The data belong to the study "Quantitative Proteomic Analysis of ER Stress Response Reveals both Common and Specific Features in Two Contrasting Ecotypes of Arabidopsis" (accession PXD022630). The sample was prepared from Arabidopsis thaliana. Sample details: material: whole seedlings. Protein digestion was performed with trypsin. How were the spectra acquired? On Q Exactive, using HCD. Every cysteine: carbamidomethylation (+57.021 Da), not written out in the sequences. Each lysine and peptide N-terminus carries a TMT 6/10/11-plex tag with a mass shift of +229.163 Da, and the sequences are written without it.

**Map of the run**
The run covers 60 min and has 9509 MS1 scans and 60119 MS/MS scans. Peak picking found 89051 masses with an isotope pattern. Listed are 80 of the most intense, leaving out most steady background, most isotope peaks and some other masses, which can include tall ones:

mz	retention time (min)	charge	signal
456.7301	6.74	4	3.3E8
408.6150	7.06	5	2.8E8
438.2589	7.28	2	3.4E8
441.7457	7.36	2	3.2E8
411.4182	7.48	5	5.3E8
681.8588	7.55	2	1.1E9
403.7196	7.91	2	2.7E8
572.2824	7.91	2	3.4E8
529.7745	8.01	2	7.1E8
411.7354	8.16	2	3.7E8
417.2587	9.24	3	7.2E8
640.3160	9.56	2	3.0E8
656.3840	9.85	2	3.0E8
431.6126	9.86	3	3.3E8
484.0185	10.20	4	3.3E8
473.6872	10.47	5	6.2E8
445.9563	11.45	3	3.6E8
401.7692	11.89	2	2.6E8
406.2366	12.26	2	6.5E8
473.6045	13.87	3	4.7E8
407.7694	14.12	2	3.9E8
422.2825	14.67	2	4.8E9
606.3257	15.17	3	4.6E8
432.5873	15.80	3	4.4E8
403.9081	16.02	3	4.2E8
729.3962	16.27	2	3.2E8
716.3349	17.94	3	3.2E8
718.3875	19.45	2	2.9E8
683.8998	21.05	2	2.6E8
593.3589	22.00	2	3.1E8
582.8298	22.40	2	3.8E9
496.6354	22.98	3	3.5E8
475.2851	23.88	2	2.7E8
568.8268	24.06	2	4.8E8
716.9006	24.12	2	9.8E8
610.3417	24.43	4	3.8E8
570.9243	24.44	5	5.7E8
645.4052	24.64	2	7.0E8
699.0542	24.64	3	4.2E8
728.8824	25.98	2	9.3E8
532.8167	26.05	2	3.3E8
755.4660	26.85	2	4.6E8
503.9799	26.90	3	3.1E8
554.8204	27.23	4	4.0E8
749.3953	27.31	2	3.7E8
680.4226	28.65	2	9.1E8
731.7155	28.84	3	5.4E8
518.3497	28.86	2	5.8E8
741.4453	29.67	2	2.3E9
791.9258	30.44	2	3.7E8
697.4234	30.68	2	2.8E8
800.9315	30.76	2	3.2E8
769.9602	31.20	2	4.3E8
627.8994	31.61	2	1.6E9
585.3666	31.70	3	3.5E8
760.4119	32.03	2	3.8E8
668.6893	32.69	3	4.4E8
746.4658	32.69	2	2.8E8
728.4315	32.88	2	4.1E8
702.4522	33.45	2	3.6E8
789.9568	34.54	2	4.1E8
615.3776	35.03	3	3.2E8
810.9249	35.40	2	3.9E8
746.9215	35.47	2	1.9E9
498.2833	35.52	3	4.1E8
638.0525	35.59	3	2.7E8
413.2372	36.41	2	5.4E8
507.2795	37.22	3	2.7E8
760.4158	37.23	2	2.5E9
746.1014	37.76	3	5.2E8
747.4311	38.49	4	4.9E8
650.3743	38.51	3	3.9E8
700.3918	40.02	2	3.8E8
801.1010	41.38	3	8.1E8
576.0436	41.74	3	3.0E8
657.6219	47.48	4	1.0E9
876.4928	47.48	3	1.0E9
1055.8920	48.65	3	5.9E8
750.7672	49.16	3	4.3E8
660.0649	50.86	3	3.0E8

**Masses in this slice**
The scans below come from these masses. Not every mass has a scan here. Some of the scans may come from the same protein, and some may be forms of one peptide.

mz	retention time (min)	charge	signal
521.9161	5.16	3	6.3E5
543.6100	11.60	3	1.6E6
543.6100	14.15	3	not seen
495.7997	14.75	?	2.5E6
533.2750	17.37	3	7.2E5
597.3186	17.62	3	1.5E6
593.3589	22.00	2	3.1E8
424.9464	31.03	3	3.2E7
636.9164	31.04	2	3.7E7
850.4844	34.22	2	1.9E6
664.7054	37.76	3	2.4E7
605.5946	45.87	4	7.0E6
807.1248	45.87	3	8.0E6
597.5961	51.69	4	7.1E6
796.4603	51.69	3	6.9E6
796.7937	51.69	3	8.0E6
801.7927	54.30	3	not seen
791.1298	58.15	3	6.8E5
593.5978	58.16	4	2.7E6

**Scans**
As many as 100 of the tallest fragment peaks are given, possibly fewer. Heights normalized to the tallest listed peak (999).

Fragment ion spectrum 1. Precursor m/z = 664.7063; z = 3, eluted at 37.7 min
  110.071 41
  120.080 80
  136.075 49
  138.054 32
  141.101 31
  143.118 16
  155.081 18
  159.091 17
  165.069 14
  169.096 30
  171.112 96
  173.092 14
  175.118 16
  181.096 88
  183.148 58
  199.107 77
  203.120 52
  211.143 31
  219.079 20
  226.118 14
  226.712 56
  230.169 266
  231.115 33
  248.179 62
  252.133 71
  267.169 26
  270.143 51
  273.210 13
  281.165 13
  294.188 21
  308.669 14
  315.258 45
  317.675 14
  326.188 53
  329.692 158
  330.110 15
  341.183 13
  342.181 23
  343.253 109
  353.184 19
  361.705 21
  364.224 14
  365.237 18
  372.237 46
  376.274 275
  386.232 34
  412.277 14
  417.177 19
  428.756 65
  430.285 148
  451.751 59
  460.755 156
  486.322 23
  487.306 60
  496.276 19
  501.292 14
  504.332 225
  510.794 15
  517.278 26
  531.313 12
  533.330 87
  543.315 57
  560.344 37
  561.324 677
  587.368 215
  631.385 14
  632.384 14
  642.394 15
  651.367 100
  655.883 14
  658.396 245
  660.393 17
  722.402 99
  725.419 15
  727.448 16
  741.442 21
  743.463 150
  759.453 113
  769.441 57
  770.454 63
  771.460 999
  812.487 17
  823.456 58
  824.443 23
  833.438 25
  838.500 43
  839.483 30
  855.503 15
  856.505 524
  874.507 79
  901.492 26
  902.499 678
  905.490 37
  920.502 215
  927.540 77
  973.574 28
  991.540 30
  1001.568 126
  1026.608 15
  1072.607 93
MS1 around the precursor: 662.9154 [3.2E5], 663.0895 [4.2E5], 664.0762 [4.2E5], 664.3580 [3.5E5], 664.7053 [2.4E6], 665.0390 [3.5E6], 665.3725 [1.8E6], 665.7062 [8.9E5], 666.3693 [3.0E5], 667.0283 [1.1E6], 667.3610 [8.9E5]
What it could be:
1. ISMPIMVAPTAM(ox)QK: 99%
Source protein: Glycolate oxidase 1 (GLO1, Q9LRR9)
Peak labels: 141.101 -> AP-CO internal, 143.118 -> VA-CO internal, 155.081 -> TA-H2O internal, 169.096 -> AP internal, 171.112 -> VA internal, 173.092 -> TA internal, 181.096 -> PT-H2O internal, 183.148 -> PI-CO internal, 199.107 -> PT internal, 203.120 -> MV-CO internal, 211.143 -> PI internal, 219.079 -> SM internal, 230.169 -> tag ion, 231.115 -> MV internal, 252.133 -> APT-H2O internal, 270.143 -> APT internal, 294.188 -> y3-CH4SO++, 315.258 -> a1, 317.675 -> y3-NH3++, 326.188 -> y3++, 341.183 -> APTA internal, 342.181 -> MPI internal, 343.253 -> b1, 361.705 -> y4++, 376.274 -> y1, 412.277 -> b2-H2O, 417.177 -> PTAM(ox) internal, 428.756 -> y6-CH4SO++, 430.285 -> b2, 451.751 -> y6-H2O++, 460.755 -> y6++, 486.322 -> y2-H2O, 487.306 -> y2-NH3, 496.276 -> y7++, 504.332 -> y2, 533.330 -> a3, 543.315 -> b3-H2O, 561.324 -> b3, 587.368 -> y3-CH4SO, 651.367 -> y3, 658.396 -> y4-CH4SO, 722.402 -> y4, 743.463 -> a5, 759.453 -> y5-CH4SO, 771.460 -> b5, 823.456 -> y5, 856.505 -> y6-CH4SO, 874.507 -> a6, 902.499 -> b6, 920.502 -> y6, 927.540 -> y7-CH4SO, 973.574 -> a7, 991.540 -> y7, 1001.568 -> b7, 1026.608 -> y8-CH4SO, 1072.607 -> b8

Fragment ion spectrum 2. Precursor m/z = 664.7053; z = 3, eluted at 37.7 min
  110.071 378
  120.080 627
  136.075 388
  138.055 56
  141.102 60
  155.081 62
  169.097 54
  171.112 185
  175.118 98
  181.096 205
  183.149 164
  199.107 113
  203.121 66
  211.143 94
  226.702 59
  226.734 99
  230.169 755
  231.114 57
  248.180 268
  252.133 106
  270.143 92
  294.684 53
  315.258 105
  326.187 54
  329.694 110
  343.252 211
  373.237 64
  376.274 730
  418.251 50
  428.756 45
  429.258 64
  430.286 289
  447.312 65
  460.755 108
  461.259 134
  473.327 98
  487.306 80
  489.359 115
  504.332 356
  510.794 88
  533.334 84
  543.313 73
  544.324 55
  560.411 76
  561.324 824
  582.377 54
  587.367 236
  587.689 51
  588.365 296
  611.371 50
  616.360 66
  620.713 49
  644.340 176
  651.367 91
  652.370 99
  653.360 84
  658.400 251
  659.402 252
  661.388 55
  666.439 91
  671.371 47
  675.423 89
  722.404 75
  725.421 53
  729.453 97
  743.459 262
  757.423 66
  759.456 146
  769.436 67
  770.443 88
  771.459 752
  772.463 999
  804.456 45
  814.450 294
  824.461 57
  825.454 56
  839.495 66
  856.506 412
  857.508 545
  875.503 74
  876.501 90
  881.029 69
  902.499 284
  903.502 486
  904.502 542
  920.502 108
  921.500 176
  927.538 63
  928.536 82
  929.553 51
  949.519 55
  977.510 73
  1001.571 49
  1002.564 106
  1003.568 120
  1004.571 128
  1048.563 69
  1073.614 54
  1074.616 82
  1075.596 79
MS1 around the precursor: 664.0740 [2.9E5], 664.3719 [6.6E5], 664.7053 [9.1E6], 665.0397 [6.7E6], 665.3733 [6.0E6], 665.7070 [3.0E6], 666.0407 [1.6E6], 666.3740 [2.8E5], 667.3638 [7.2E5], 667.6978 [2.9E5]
Same precursor as scan 1 and at about the same time. Shared peaks include that scan's b7, y1, y2, y3, y3++, y4, y6 and y6++.
What it could be:
1. ISMPIMVAPTAM(ox)QK: 99%
Source protein: Glycolate oxidase 1 (GLO1, Q9LRR9)
Peak labels: 230.169 -> tag ion, 252.133 -> APT-H2O internal, 270.143 -> APT internal, 315.258 -> a1, 326.187 -> y3++, 343.252 -> b1, 376.274 -> y1, 428.756 -> y6-CH4SO++, 430.286 -> b2, 460.755 -> y6++, 487.306 -> y2-NH3, 504.332 -> y2, 533.334 -> a3, 543.313 -> b3-H2O, 544.324 -> b3-H2O 13C, 561.324 -> b3, 587.367 -> y3-CH4SO, 651.367 -> y3, 658.400 -> y4-CH4SO, 722.404 -> y4, 743.459 -> a5, 759.456 -> y5-CH4SO, 771.459 -> b5, 856.506 -> y6-CH4SO, 902.499 -> b6, 920.502 -> y6, 927.538 -> y7-CH4SO, 1001.571 -> b7

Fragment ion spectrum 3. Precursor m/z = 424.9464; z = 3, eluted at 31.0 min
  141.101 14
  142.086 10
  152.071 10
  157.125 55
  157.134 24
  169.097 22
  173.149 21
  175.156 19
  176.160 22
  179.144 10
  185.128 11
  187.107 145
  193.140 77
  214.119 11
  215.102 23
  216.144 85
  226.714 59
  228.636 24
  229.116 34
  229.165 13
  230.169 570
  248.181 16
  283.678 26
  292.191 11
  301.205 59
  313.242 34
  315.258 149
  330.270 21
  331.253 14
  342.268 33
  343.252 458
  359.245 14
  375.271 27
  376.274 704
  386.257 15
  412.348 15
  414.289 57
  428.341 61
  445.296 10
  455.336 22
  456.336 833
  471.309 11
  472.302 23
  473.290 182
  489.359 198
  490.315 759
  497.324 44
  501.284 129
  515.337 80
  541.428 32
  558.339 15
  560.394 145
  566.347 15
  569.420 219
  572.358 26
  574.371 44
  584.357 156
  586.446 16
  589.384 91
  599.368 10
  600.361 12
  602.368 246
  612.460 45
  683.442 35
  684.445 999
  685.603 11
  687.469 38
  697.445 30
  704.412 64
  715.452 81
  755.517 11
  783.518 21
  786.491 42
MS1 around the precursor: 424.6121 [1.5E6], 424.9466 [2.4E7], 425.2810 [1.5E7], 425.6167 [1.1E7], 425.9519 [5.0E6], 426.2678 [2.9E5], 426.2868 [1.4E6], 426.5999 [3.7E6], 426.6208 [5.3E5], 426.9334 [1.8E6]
What it could be:
1. ILIDVNK: 95%
Source protein: a variant or close relative of Glycolate oxidase 1 (GLO1, Q9LRR9)
Peak labels: 187.107 -> DV-CO internal, 214.119 -> VN internal, 215.102 -> DV internal, 229.116 -> ID internal, 230.169 -> tag ion, 315.258 -> a1, 343.252 -> b1, 359.245 -> y1-NH3, 376.274 -> y1, 428.341 -> a2, 456.336 -> b2, 472.302 -> y2-H2O, 473.290 -> y2-NH3, 490.315 -> y2, 541.428 -> a3, 569.420 -> b3, 572.358 -> y3-NH3, 589.384 -> y3, 684.445 -> b4, 704.412 -> y4, 755.517 -> a5, 783.518 -> b5
Probable co-eluting peptide: ALTSLALK (3+), giving 414.289 -> b2, 489.359 -> y2, 515.337 -> b3, 560.394 -> y3, 602.368 -> b4, 715.452 -> b5, 786.491 -> b6

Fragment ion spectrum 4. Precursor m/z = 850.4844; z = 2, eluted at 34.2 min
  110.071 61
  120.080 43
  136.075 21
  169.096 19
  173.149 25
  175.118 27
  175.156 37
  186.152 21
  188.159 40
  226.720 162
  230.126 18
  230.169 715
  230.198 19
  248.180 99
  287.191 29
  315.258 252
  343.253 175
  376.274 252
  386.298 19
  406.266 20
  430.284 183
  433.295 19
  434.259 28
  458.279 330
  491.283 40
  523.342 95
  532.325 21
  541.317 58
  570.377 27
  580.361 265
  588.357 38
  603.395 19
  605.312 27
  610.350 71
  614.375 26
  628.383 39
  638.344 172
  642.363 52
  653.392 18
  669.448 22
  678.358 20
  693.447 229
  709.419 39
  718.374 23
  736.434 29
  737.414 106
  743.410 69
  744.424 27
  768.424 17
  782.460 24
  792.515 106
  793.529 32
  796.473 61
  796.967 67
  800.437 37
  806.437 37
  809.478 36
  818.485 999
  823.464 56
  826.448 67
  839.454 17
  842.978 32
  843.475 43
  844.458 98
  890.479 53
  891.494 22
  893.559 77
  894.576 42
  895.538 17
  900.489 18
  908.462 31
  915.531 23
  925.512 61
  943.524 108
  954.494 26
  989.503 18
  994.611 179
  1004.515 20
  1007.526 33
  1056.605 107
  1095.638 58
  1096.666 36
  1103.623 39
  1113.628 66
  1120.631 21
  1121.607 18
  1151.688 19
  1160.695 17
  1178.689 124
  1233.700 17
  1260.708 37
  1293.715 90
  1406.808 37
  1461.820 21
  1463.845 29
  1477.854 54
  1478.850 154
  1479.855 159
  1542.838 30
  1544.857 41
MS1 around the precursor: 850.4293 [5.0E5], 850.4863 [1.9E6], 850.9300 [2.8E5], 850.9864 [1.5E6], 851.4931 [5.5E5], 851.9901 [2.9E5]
What it could be:
1. IDM(ox)TTTVLGFK: 99%
Source protein: Glycolate oxidase 1 (GLO1, Q9LRR9)
Peak labels: 120.080 -> imm F, 230.169 -> tag ion, 315.258 -> a1, 343.253 -> b1, 376.274 -> y1, 430.284 -> a2, 458.279 -> b2, 523.342 -> y2, 541.317 -> b3-CH4SO, 580.361 -> y3, 605.312 -> b3, 642.363 -> b4-CH4SO, 693.447 -> y4, 743.410 -> b5-CH4SO, 744.424 -> b5-CH4SO 13C, 792.515 -> y5, 793.529 -> y5 13C, 818.485 -> prec-CH4SO++, 844.458 -> b6-CH4SO, 893.559 -> y6, 894.576 -> y6 13C, 908.462 -> b6, 943.524 -> b7-CH4SO, 989.503 -> b7-H2O, 994.611 -> y7, 1007.526 -> b7, 1056.605 -> b8-CH4SO, 1113.628 -> b9-CH4SO, 1178.689 -> y9-CH4SO, 1260.708 -> b10-CH4SO, 1293.715 -> y10-CH4SO

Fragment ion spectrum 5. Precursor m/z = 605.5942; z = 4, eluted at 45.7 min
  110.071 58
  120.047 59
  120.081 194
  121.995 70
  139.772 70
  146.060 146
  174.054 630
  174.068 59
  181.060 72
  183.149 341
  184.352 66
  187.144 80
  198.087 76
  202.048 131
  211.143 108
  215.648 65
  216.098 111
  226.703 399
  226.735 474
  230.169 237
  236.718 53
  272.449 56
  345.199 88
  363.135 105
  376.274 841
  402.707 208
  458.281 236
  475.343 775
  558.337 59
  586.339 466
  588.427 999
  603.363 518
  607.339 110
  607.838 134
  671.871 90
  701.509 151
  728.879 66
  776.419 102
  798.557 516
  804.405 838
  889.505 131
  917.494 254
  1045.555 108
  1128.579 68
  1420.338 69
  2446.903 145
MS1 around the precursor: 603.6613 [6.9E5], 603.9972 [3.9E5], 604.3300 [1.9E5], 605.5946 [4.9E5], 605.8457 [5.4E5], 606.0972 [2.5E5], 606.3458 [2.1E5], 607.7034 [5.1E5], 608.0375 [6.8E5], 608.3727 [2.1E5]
What it could be:
1. DIQW(diox)LQTITNM(ox)PILVK: 90%
Source protein: a variant or close relative of Glycolate oxidase 1 (GLO1, Q9LRR9)
Peak labels: 183.149 -> PI-CO internal, 198.087 -> TN-H2O internal, 211.143 -> PI internal, 216.098 -> TN internal, 230.169 -> tag ion, 345.199 -> b1, 363.135 -> TNM(ox) internal, 376.274 -> y1, 458.281 -> b2, 475.343 -> y2, 558.337 -> a3, 586.339 -> b3, 588.427 -> y3, 701.509 -> y4, 776.419 -> a4, 798.557 -> y5, 804.405 -> b4, 889.505 -> a5, 917.494 -> b5, 1045.555 -> b6, 1128.579 -> b7-H2O

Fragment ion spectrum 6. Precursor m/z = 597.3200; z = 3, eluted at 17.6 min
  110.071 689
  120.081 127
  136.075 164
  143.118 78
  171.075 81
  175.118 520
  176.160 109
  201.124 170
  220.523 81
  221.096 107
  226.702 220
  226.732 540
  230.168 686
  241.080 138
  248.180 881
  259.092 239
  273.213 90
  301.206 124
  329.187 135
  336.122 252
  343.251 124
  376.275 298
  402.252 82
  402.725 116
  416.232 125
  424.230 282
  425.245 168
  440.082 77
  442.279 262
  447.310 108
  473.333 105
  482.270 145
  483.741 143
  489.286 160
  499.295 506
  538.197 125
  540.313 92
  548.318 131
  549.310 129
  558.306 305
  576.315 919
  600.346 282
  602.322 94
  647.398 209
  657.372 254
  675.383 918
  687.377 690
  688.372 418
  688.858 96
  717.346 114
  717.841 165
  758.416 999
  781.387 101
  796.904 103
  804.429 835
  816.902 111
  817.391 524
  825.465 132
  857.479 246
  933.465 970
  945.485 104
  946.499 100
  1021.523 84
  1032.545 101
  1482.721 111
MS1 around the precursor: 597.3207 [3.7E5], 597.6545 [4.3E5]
What it could be:
1. ATSSVEEVASTGPGIR: 99%
Source protein: Glycolate oxidase 1 (GLO1, Q9LRR9) (or a close relative)
Peak labels: 175.118 -> y1, 230.168 -> tag ion, 241.080 -> EE-H2O internal, 259.092 -> EE internal, 273.213 -> a1, 301.206 -> b1, 402.252 -> b2, 425.245 -> y4-NH3, 442.279 -> y4, 482.270 -> y5-NH3, 489.286 -> b3, 499.295 -> y5, 548.318 -> a4, 576.315 -> b4, 600.346 -> y6, 647.398 -> a5, 657.372 -> b5-H2O, 675.383 -> b5, 687.377 -> y7, 688.372 -> y7 13C, 758.416 -> y8, 804.429 -> b6, 857.479 -> y9, 933.465 -> b7, 1032.545 -> b8

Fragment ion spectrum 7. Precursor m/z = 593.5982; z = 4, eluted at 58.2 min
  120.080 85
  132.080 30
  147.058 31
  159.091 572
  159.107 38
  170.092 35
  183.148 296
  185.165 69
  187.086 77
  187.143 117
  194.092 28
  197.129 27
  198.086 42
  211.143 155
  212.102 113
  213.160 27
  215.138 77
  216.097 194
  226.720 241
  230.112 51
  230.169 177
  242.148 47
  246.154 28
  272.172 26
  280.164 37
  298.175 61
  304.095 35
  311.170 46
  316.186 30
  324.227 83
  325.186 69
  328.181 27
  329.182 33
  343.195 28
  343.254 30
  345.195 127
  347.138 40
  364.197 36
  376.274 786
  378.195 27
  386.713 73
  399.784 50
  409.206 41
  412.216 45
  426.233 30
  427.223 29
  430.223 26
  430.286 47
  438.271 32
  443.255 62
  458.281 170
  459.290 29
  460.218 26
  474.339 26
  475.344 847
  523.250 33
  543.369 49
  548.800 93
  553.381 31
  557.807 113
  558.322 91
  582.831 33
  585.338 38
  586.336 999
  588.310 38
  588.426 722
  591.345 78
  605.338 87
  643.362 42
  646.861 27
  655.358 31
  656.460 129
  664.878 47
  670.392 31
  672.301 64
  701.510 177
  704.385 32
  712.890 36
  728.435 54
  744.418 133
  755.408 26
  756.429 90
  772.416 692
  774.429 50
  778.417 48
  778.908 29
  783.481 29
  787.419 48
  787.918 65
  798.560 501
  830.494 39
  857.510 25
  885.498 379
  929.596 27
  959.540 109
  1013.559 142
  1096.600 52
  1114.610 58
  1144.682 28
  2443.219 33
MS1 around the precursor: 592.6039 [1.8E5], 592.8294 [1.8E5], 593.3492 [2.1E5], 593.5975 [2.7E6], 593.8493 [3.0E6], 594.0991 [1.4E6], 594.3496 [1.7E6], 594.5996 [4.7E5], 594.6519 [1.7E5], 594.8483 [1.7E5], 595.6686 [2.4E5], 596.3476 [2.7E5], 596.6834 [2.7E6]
Relative to scan 5, the neutral mass is about 47.98 Da lighter. Shared peaks include that scan's b1, b2, b3, y1, y2, y3, y4 and y5.
What it could be:
1. DIQWLQTITNMPILVK: 99%
Source protein: a variant or close relative of Glycolate oxidase 1 (GLO1, Q9LRR9)
Peak labels: 159.091 -> imm W, 183.148 -> PI-CO internal, 185.165 -> LV-CO internal, 187.143 -> TI-CO internal, 197.129 -> TI-H2O internal, 198.086 -> TN-H2O internal, 211.143 -> PI internal, 212.102 -> QT-H2O internal, 213.160 -> LV internal, 215.138 -> TI internal, 216.097 -> TN internal, 230.112 -> QT internal, 230.169 -> tag ion, 242.148 -> IQ internal, 298.175 -> TIT-H2O internal, 311.170 -> ITN-H2O internal, 316.186 -> TIT internal, 324.227 -> PIL internal, 325.186 -> LQT-H2O internal, 329.182 -> ITN internal, 343.195 -> LQT internal, 345.195 -> b1, 347.138 -> TNM internal, 376.274 -> y1, 399.784 -> y5++, 430.223 -> TITN internal, 430.286 -> a2, 458.281 -> b2, 459.290 -> b2 13C, 460.218 -> ITNM internal, 475.344 -> y2, 586.336 -> b3, 588.426 -> y3, 701.510 -> y4, 744.418 -> a4, 772.416 -> b4, 798.560 -> y5, 857.510 -> a5, 885.498 -> b5, 929.596 -> y6, 1013.559 -> b6, 1096.600 -> b7-H2O, 1114.610 -> b7, 1144.682 -> y8

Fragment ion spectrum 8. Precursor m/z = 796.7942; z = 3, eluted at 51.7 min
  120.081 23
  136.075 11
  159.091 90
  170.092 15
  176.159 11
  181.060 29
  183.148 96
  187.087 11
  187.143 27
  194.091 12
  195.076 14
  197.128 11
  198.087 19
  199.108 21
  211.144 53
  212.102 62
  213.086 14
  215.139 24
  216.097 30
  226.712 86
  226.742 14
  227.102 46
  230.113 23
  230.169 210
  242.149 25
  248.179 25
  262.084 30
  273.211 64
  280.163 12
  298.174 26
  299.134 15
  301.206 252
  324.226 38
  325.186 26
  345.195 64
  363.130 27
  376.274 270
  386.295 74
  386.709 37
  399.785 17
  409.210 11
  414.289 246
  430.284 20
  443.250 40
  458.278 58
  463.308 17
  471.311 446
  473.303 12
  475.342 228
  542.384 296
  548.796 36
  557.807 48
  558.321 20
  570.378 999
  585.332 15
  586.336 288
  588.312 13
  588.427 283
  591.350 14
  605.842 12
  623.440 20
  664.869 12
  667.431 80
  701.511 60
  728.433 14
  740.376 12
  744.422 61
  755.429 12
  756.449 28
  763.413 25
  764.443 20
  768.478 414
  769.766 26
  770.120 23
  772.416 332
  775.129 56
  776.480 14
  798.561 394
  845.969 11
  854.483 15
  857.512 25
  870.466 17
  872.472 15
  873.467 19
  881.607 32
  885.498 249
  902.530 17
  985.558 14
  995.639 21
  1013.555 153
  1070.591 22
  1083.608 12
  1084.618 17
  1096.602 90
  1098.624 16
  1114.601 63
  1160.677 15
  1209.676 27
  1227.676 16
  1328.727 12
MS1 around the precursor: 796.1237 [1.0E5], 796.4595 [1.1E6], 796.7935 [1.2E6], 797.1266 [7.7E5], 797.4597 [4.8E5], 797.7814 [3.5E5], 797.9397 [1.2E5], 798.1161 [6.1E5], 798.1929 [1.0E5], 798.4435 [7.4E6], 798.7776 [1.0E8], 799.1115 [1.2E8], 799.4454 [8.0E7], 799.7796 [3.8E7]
What it could be:
1. DIQWLQTITNM(ox)PILVK with an M+1 precursor: 99%
Source protein: a variant or close relative of Glycolate oxidase 1 (GLO1, Q9LRR9)
Peak labels: 159.091 -> imm W, 230.169 -> tag ion, 324.226 -> PIL internal, 345.195 -> b1, 363.130 -> TNM(ox) internal, 376.274 -> y1, 399.785 -> y5++, 430.284 -> a2, 458.278 -> b2, 473.303 -> y6++, 475.342 -> y2, 586.336 -> b3, 588.427 -> y3, 701.511 -> y4, 744.422 -> a4, 772.416 -> b4, 775.129 -> prec-CH4SO+++, 798.561 -> y5, 857.512 -> a5, 881.607 -> y6-CH4SO, 885.498 -> b5, 985.558 -> a6, 995.639 -> y7-CH4SO, 1013.555 -> b6, 1096.602 -> b7-H2O, 1114.601 -> b7, 1160.677 -> y8, 1209.676 -> b8-H2O, 1227.676 -> b8, 1328.727 -> b9

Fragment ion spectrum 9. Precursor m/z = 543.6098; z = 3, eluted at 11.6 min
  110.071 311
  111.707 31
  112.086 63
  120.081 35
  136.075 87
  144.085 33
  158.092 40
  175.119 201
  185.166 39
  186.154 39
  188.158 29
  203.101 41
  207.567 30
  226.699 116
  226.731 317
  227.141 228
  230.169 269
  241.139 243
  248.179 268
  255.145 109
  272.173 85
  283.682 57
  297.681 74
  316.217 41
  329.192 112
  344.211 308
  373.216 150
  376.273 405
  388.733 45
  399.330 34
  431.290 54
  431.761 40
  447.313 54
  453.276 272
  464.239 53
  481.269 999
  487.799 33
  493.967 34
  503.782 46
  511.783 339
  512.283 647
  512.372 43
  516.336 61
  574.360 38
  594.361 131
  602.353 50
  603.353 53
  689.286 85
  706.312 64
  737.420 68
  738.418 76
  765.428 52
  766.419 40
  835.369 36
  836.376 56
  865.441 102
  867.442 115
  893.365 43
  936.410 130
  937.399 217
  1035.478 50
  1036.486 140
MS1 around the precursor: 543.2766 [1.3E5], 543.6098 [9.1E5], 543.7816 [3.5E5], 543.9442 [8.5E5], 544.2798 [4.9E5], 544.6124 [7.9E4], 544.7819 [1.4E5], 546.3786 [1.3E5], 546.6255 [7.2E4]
What it could be:
1. NHIVTEW(diox)DTPR: 90%
Source protein: a variant or close relative of Glycolate oxidase 1 (GLO1, Q9LRR9)
Peak labels: 110.071 -> imm H, 112.086 -> imm R-NH3, 158.092 -> y1-NH3, 175.119 -> y1, 230.169 -> tag ion, 241.139 -> b2++, 255.145 -> y2-NH3, 272.173 -> y2, 297.681 -> b3++, 316.217 -> a1, 344.211 -> b1, 373.216 -> y3, 388.733 -> b5-H2O++, 453.276 -> a2, 464.239 -> b2-NH3, 481.269 -> b2, 594.361 -> b3, 689.286 -> y5-NH3, 706.312 -> y5, 835.369 -> y6, 936.410 -> y7, 1035.478 -> y8

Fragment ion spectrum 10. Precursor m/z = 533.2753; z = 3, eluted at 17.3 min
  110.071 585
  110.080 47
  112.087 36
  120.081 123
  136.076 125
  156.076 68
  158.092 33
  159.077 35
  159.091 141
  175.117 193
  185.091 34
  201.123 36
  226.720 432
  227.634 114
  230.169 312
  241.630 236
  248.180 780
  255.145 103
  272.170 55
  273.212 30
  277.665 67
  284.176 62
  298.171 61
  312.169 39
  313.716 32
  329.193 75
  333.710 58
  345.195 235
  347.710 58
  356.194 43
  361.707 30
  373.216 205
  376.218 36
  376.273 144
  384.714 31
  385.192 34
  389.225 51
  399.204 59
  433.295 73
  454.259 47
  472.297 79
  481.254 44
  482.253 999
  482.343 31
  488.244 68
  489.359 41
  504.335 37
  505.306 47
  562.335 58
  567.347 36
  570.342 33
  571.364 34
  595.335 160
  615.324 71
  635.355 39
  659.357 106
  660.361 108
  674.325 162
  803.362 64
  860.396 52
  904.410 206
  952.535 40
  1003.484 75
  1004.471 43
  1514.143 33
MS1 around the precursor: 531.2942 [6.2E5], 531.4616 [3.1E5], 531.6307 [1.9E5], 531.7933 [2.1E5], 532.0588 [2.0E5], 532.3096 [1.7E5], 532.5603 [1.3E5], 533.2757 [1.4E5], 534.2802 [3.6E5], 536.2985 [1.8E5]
Relative to scan 9, the neutral mass is about 31.00 Da lighter. Shared peaks include that scan's y1, y2 and y3.
What it could be:
1. N(deam)HIVTEWDTPR: 99%
Source protein: a variant or close relative of Glycolate oxidase 1 (GLO1, Q9LRR9)
Peak labels: 110.071 -> imm H, 112.087 -> imm R-NH3, 158.092 -> y1-NH3, 159.091 -> imm W, 175.117 -> y1, 201.123 -> VT internal, 230.169 -> tag ion, 241.630 -> b2++, 255.145 -> y2-NH3, 272.170 -> y2, 298.171 -> b3++, 345.195 -> b1, 347.710 -> b4++, 356.194 -> y3-NH3, 373.216 -> y3, 389.225 -> b5-H2O++, 454.259 -> a2, 482.253 -> b2, 488.244 -> y4, 567.347 -> a3, 595.335 -> b3, 674.325 -> y5, 803.362 -> y6, 904.410 -> y7, 1003.484 -> y8, 1004.471 -> y8 13C

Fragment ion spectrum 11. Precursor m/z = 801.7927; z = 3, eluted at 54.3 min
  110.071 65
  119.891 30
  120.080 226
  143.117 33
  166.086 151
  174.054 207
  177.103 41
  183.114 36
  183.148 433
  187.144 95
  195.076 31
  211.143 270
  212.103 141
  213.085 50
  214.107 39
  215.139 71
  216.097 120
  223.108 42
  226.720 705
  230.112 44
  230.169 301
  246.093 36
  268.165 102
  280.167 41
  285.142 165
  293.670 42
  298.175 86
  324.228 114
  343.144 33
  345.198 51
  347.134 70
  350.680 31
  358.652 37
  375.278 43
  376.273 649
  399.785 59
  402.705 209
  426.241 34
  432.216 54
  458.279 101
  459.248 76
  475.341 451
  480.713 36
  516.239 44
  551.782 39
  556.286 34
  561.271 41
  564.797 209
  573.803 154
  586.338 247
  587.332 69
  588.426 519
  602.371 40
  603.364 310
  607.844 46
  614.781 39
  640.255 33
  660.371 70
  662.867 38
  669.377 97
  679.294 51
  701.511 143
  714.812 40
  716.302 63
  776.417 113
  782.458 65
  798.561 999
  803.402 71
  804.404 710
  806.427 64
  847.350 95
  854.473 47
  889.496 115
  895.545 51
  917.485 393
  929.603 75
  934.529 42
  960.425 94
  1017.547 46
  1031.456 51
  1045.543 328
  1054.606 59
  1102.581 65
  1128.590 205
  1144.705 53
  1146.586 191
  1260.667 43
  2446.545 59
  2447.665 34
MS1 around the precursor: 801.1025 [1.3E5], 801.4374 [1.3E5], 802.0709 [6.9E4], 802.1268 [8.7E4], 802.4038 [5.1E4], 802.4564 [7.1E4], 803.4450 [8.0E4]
Relative to scan 5, the neutral mass is about 15.99 Da lighter. The peaks in common include scan 5's b4, b5, b6, y1, y2, y3, y4 and y5.
What it could be:
1. DIQW(diox)LQTITNMPILVK: 90%
Source protein: a variant or close relative of Glycolate oxidase 1 (GLO1, Q9LRR9)
Peak labels: 183.148 -> PI-CO internal, 187.144 -> TI-CO internal, 211.143 -> PI internal, 212.103 -> QT-H2O internal, 215.139 -> TI internal, 216.097 -> TN internal, 230.112 -> QT internal, 230.169 -> tag ion, 246.093 -> NM internal, 324.228 -> PIL internal, 343.144 -> NMP internal, 345.198 -> b1, 347.134 -> QW(diox) internal, 376.273 -> y1, 399.785 -> y5++, 458.279 -> b2, 475.341 -> y2, 561.271 -> W(diox)LQT internal, 586.338 -> b3, 587.332 -> b3 13C, 588.426 -> y3, 701.511 -> y4, 776.417 -> a4, 798.561 -> y5, 804.404 -> b4, 889.496 -> a5, 917.485 -> b5, 929.603 -> y6, 1017.547 -> a6, 1045.543 -> b6, 1128.590 -> b7-H2O, 1144.705 -> y8, 1146.586 -> b7

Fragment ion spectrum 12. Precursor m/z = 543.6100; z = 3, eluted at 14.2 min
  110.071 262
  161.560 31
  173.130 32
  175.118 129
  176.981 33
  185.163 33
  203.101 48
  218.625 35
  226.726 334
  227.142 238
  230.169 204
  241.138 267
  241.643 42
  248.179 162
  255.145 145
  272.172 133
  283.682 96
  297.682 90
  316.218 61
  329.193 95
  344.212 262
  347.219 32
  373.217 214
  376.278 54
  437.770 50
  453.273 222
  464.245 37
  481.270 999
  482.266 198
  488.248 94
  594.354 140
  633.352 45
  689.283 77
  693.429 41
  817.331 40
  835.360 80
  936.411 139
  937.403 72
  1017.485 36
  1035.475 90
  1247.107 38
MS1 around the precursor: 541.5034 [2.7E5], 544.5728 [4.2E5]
Same precursor as scan 9, but 3 min later. The peaks in common include that scan's b3, b3++, y1, y2, y3, y6, y7 and y8.
What it could be:
1. NHIVTEW(diox)DTPR: 90%
Source protein: a variant or close relative of Glycolate oxidase 1 (GLO1, Q9LRR9)
Peak labels: 110.071 -> imm H, 175.118 -> y1, 230.169 -> tag ion, 241.138 -> b2++, 241.643 -> b2++ 13C, 255.145 -> y2-NH3, 272.172 -> y2, 297.682 -> b3++, 316.218 -> a1, 344.212 -> b1, 347.219 -> b4++, 373.217 -> y3, 453.273 -> a2, 464.245 -> b2-NH3, 481.270 -> b2, 482.266 -> b2 13C, 488.248 -> y4, 594.354 -> b3, 689.283 -> y5-NH3, 693.429 -> b4, 817.331 -> y6-H2O, 835.360 -> y6, 936.411 -> y7, 937.403 -> y7 13C, 1017.485 -> y8-H2O, 1035.475 -> y8

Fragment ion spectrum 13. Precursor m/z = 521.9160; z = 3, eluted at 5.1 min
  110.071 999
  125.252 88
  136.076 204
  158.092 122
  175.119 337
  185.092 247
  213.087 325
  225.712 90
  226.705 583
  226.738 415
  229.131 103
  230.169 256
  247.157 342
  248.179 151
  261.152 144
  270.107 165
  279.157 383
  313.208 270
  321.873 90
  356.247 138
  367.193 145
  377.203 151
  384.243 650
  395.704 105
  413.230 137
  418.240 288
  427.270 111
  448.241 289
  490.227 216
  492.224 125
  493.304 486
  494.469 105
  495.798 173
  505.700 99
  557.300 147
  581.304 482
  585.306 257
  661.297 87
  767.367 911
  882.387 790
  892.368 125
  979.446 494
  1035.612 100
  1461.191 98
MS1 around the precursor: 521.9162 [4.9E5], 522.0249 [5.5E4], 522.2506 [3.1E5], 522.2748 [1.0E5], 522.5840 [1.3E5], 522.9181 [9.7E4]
What it could be:
1. M(ox)AHPDGEYATAR: 99%
Source protein: Glycolate oxidase 1 (GLO1, Q9LRR9) (or a close relative)
Peak labels: 110.071 -> imm H, 136.076 -> imm Y, 158.092 -> y1-NH3, 175.119 -> y1, 185.092 -> PD-CO internal, 213.087 -> PD internal, 229.131 -> y2-NH3, 230.169 -> tag ion, 270.107 -> PDG internal, 377.203 -> b1, 384.243 -> b2-CH4SO, 418.240 -> y4, 448.241 -> b2, 490.227 -> y9++, 492.224 -> b7++, 557.300 -> a3, 581.304 -> y5, 585.306 -> b3, 767.367 -> y7, 882.387 -> y8, 979.446 -> y9

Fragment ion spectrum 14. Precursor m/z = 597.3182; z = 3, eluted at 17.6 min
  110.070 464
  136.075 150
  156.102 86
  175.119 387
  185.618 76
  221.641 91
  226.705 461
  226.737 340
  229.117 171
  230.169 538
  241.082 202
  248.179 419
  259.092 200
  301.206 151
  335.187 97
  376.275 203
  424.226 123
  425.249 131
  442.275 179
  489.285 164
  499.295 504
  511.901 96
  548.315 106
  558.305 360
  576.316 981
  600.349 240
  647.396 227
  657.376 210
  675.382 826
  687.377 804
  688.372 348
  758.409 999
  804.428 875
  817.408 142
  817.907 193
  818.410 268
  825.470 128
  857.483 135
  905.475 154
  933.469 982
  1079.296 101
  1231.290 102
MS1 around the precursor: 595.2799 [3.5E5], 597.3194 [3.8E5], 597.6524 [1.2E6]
The same precursor as scan 6 and at about the same time. The peaks in common include that scan's b7, y1, y4, y5, y6, y7, y8 and y9.
What it could be:
1. ATSSVEEVASTGPGIR: 99%
Source protein: Glycolate oxidase 1 (GLO1, Q9LRR9) (or a close relative)
Peak labels: 175.119 -> y1, 221.641 -> y4++, 229.117 -> VE internal, 230.169 -> tag ion, 241.082 -> EE-H2O internal, 259.092 -> EE internal, 301.206 -> b1, 335.187 -> y7-H2O++, 425.249 -> y4-NH3, 442.275 -> y4, 489.285 -> b3, 499.295 -> y5, 548.315 -> a4, 576.316 -> b4, 600.349 -> y6, 647.396 -> a5, 657.376 -> b5-H2O, 675.382 -> b5, 687.377 -> y7, 688.372 -> y7 13C, 758.409 -> y8, 804.428 -> b6, 857.483 -> y9, 905.475 -> a7, 933.469 -> b7

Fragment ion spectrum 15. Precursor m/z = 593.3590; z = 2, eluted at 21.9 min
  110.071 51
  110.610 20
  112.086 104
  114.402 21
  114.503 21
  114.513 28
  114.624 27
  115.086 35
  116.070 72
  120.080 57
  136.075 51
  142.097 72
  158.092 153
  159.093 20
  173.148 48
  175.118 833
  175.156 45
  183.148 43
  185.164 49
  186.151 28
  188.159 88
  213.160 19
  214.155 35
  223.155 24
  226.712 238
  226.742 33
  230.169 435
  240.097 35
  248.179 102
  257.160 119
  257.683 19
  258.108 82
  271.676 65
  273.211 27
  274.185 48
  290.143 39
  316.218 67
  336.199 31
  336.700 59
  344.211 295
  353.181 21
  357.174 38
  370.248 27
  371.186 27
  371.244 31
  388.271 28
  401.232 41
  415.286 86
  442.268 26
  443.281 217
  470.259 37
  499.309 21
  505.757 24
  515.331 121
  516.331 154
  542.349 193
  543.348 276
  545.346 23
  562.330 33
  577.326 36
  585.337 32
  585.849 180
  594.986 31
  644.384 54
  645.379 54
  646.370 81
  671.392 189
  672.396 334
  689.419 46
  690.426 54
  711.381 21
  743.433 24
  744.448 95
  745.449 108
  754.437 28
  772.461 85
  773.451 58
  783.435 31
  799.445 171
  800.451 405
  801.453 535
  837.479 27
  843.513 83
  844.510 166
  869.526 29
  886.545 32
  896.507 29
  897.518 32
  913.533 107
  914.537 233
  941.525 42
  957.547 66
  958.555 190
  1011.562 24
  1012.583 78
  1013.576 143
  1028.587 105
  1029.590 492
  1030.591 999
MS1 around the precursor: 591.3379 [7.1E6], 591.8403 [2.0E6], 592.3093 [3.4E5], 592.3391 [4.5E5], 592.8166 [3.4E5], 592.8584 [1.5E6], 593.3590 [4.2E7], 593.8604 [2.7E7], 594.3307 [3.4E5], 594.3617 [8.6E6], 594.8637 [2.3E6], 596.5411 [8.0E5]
What it could be:
1. NVVEQLVR: 99%
Source protein: Glycolate oxidase 1 (GLO1, Q9LRR9)
Peak labels: 112.086 -> imm R-NH3, 158.092 -> y1-NH3, 159.093 -> y1-NH3 13C, 175.118 -> y1, 230.169 -> tag ion, 257.160 -> y2-NH3, 274.185 -> y2, 316.218 -> a1, 344.211 -> b1, 353.181 -> EQL-H2O internal, 357.174 -> VEQ internal, 370.248 -> y3-NH3, 371.186 -> EQL internal, 415.286 -> a2, 443.281 -> b2, 470.259 -> VEQL internal, 515.331 -> y4, 542.349 -> b3, 644.384 -> y5, 671.392 -> b4, 743.433 -> y6, 799.445 -> b5

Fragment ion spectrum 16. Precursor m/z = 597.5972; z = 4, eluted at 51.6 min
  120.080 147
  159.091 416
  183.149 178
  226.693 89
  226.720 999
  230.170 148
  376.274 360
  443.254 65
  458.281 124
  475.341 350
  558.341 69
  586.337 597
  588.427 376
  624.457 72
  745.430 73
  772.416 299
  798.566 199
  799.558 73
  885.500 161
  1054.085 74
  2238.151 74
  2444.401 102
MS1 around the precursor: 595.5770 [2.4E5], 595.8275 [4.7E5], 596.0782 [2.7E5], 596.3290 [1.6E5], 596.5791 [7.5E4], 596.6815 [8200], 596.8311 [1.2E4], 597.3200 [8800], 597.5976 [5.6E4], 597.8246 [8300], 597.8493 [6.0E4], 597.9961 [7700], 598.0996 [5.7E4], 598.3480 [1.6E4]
Against scan 7, the neutral mass is about 16.00 Da heavier. The peaks in common include scan 7's b2, b3, b4, b5, y1, y2, y3 and y5.
What it could be:
1. DIQWLQTITNM(ox)PILVK: 99%
Source protein: a variant or close relative of Glycolate oxidase 1 (GLO1, Q9LRR9)
Peak labels: 159.091 -> imm W, 230.170 -> tag ion, 376.274 -> y1, 458.281 -> b2, 475.341 -> y2, 558.341 -> a3, 586.337 -> b3, 588.427 -> y3, 772.416 -> b4, 798.566 -> y5, 799.558 -> y5 13C, 885.500 -> b5

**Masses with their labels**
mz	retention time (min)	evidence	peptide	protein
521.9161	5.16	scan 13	M(ox)AHPDGEYATAR	GLO1 (or a close relative)
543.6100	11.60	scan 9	NHIVTEW(diox)DTPR	a variant or close relative of GLO1
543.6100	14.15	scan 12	NHIVTEW(diox)DTPR	a variant or close relative of GLO1
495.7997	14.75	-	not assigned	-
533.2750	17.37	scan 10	N(deam)HIVTEWDTPR	a variant or close relative of GLO1
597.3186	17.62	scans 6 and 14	ATSSVEEVASTGPGIR	GLO1 (or a close relative)
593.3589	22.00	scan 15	NVVEQLVR	GLO1
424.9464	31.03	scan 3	ILIDVNK	a variant or close relative of GLO1
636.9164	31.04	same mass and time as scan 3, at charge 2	ILIDVNK	a variant or close relative of GLO1
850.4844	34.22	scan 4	IDM(ox)TTTVLGFK	GLO1
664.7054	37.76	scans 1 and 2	ISMPIMVAPTAM(ox)QK	GLO1
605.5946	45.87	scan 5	DIQW(diox)LQTITNM(ox)PILVK	a variant or close relative of GLO1
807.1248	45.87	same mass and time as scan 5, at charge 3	DIQW(diox)LQTITNM(ox)PILVK	a variant or close relative of GLO1
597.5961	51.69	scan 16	DIQWLQTITNM(ox)PILVK	a variant or close relative of GLO1
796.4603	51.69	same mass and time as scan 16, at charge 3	DIQWLQTITNM(ox)PILVK	a variant or close relative of GLO1
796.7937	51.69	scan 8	DIQWLQTITNM(ox)PILVK with an M+1 precursor	a variant or close relative of GLO1
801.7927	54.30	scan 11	DIQW(diox)LQTITNMPILVK	a variant or close relative of GLO1
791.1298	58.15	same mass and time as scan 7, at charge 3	DIQWLQTITNMPILVK	a variant or close relative of GLO1
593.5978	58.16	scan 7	DIQWLQTITNMPILVK	a variant or close relative of GLO1

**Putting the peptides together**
- Scans 1, 2, 3, 4, 5, 6, 7, 8, 9, 10, 11, 12, 13, 14, 15 and 16: 8 peptides of Glycolate oxidase 1 (GLO1, Q9LRR9) or of its close relatives.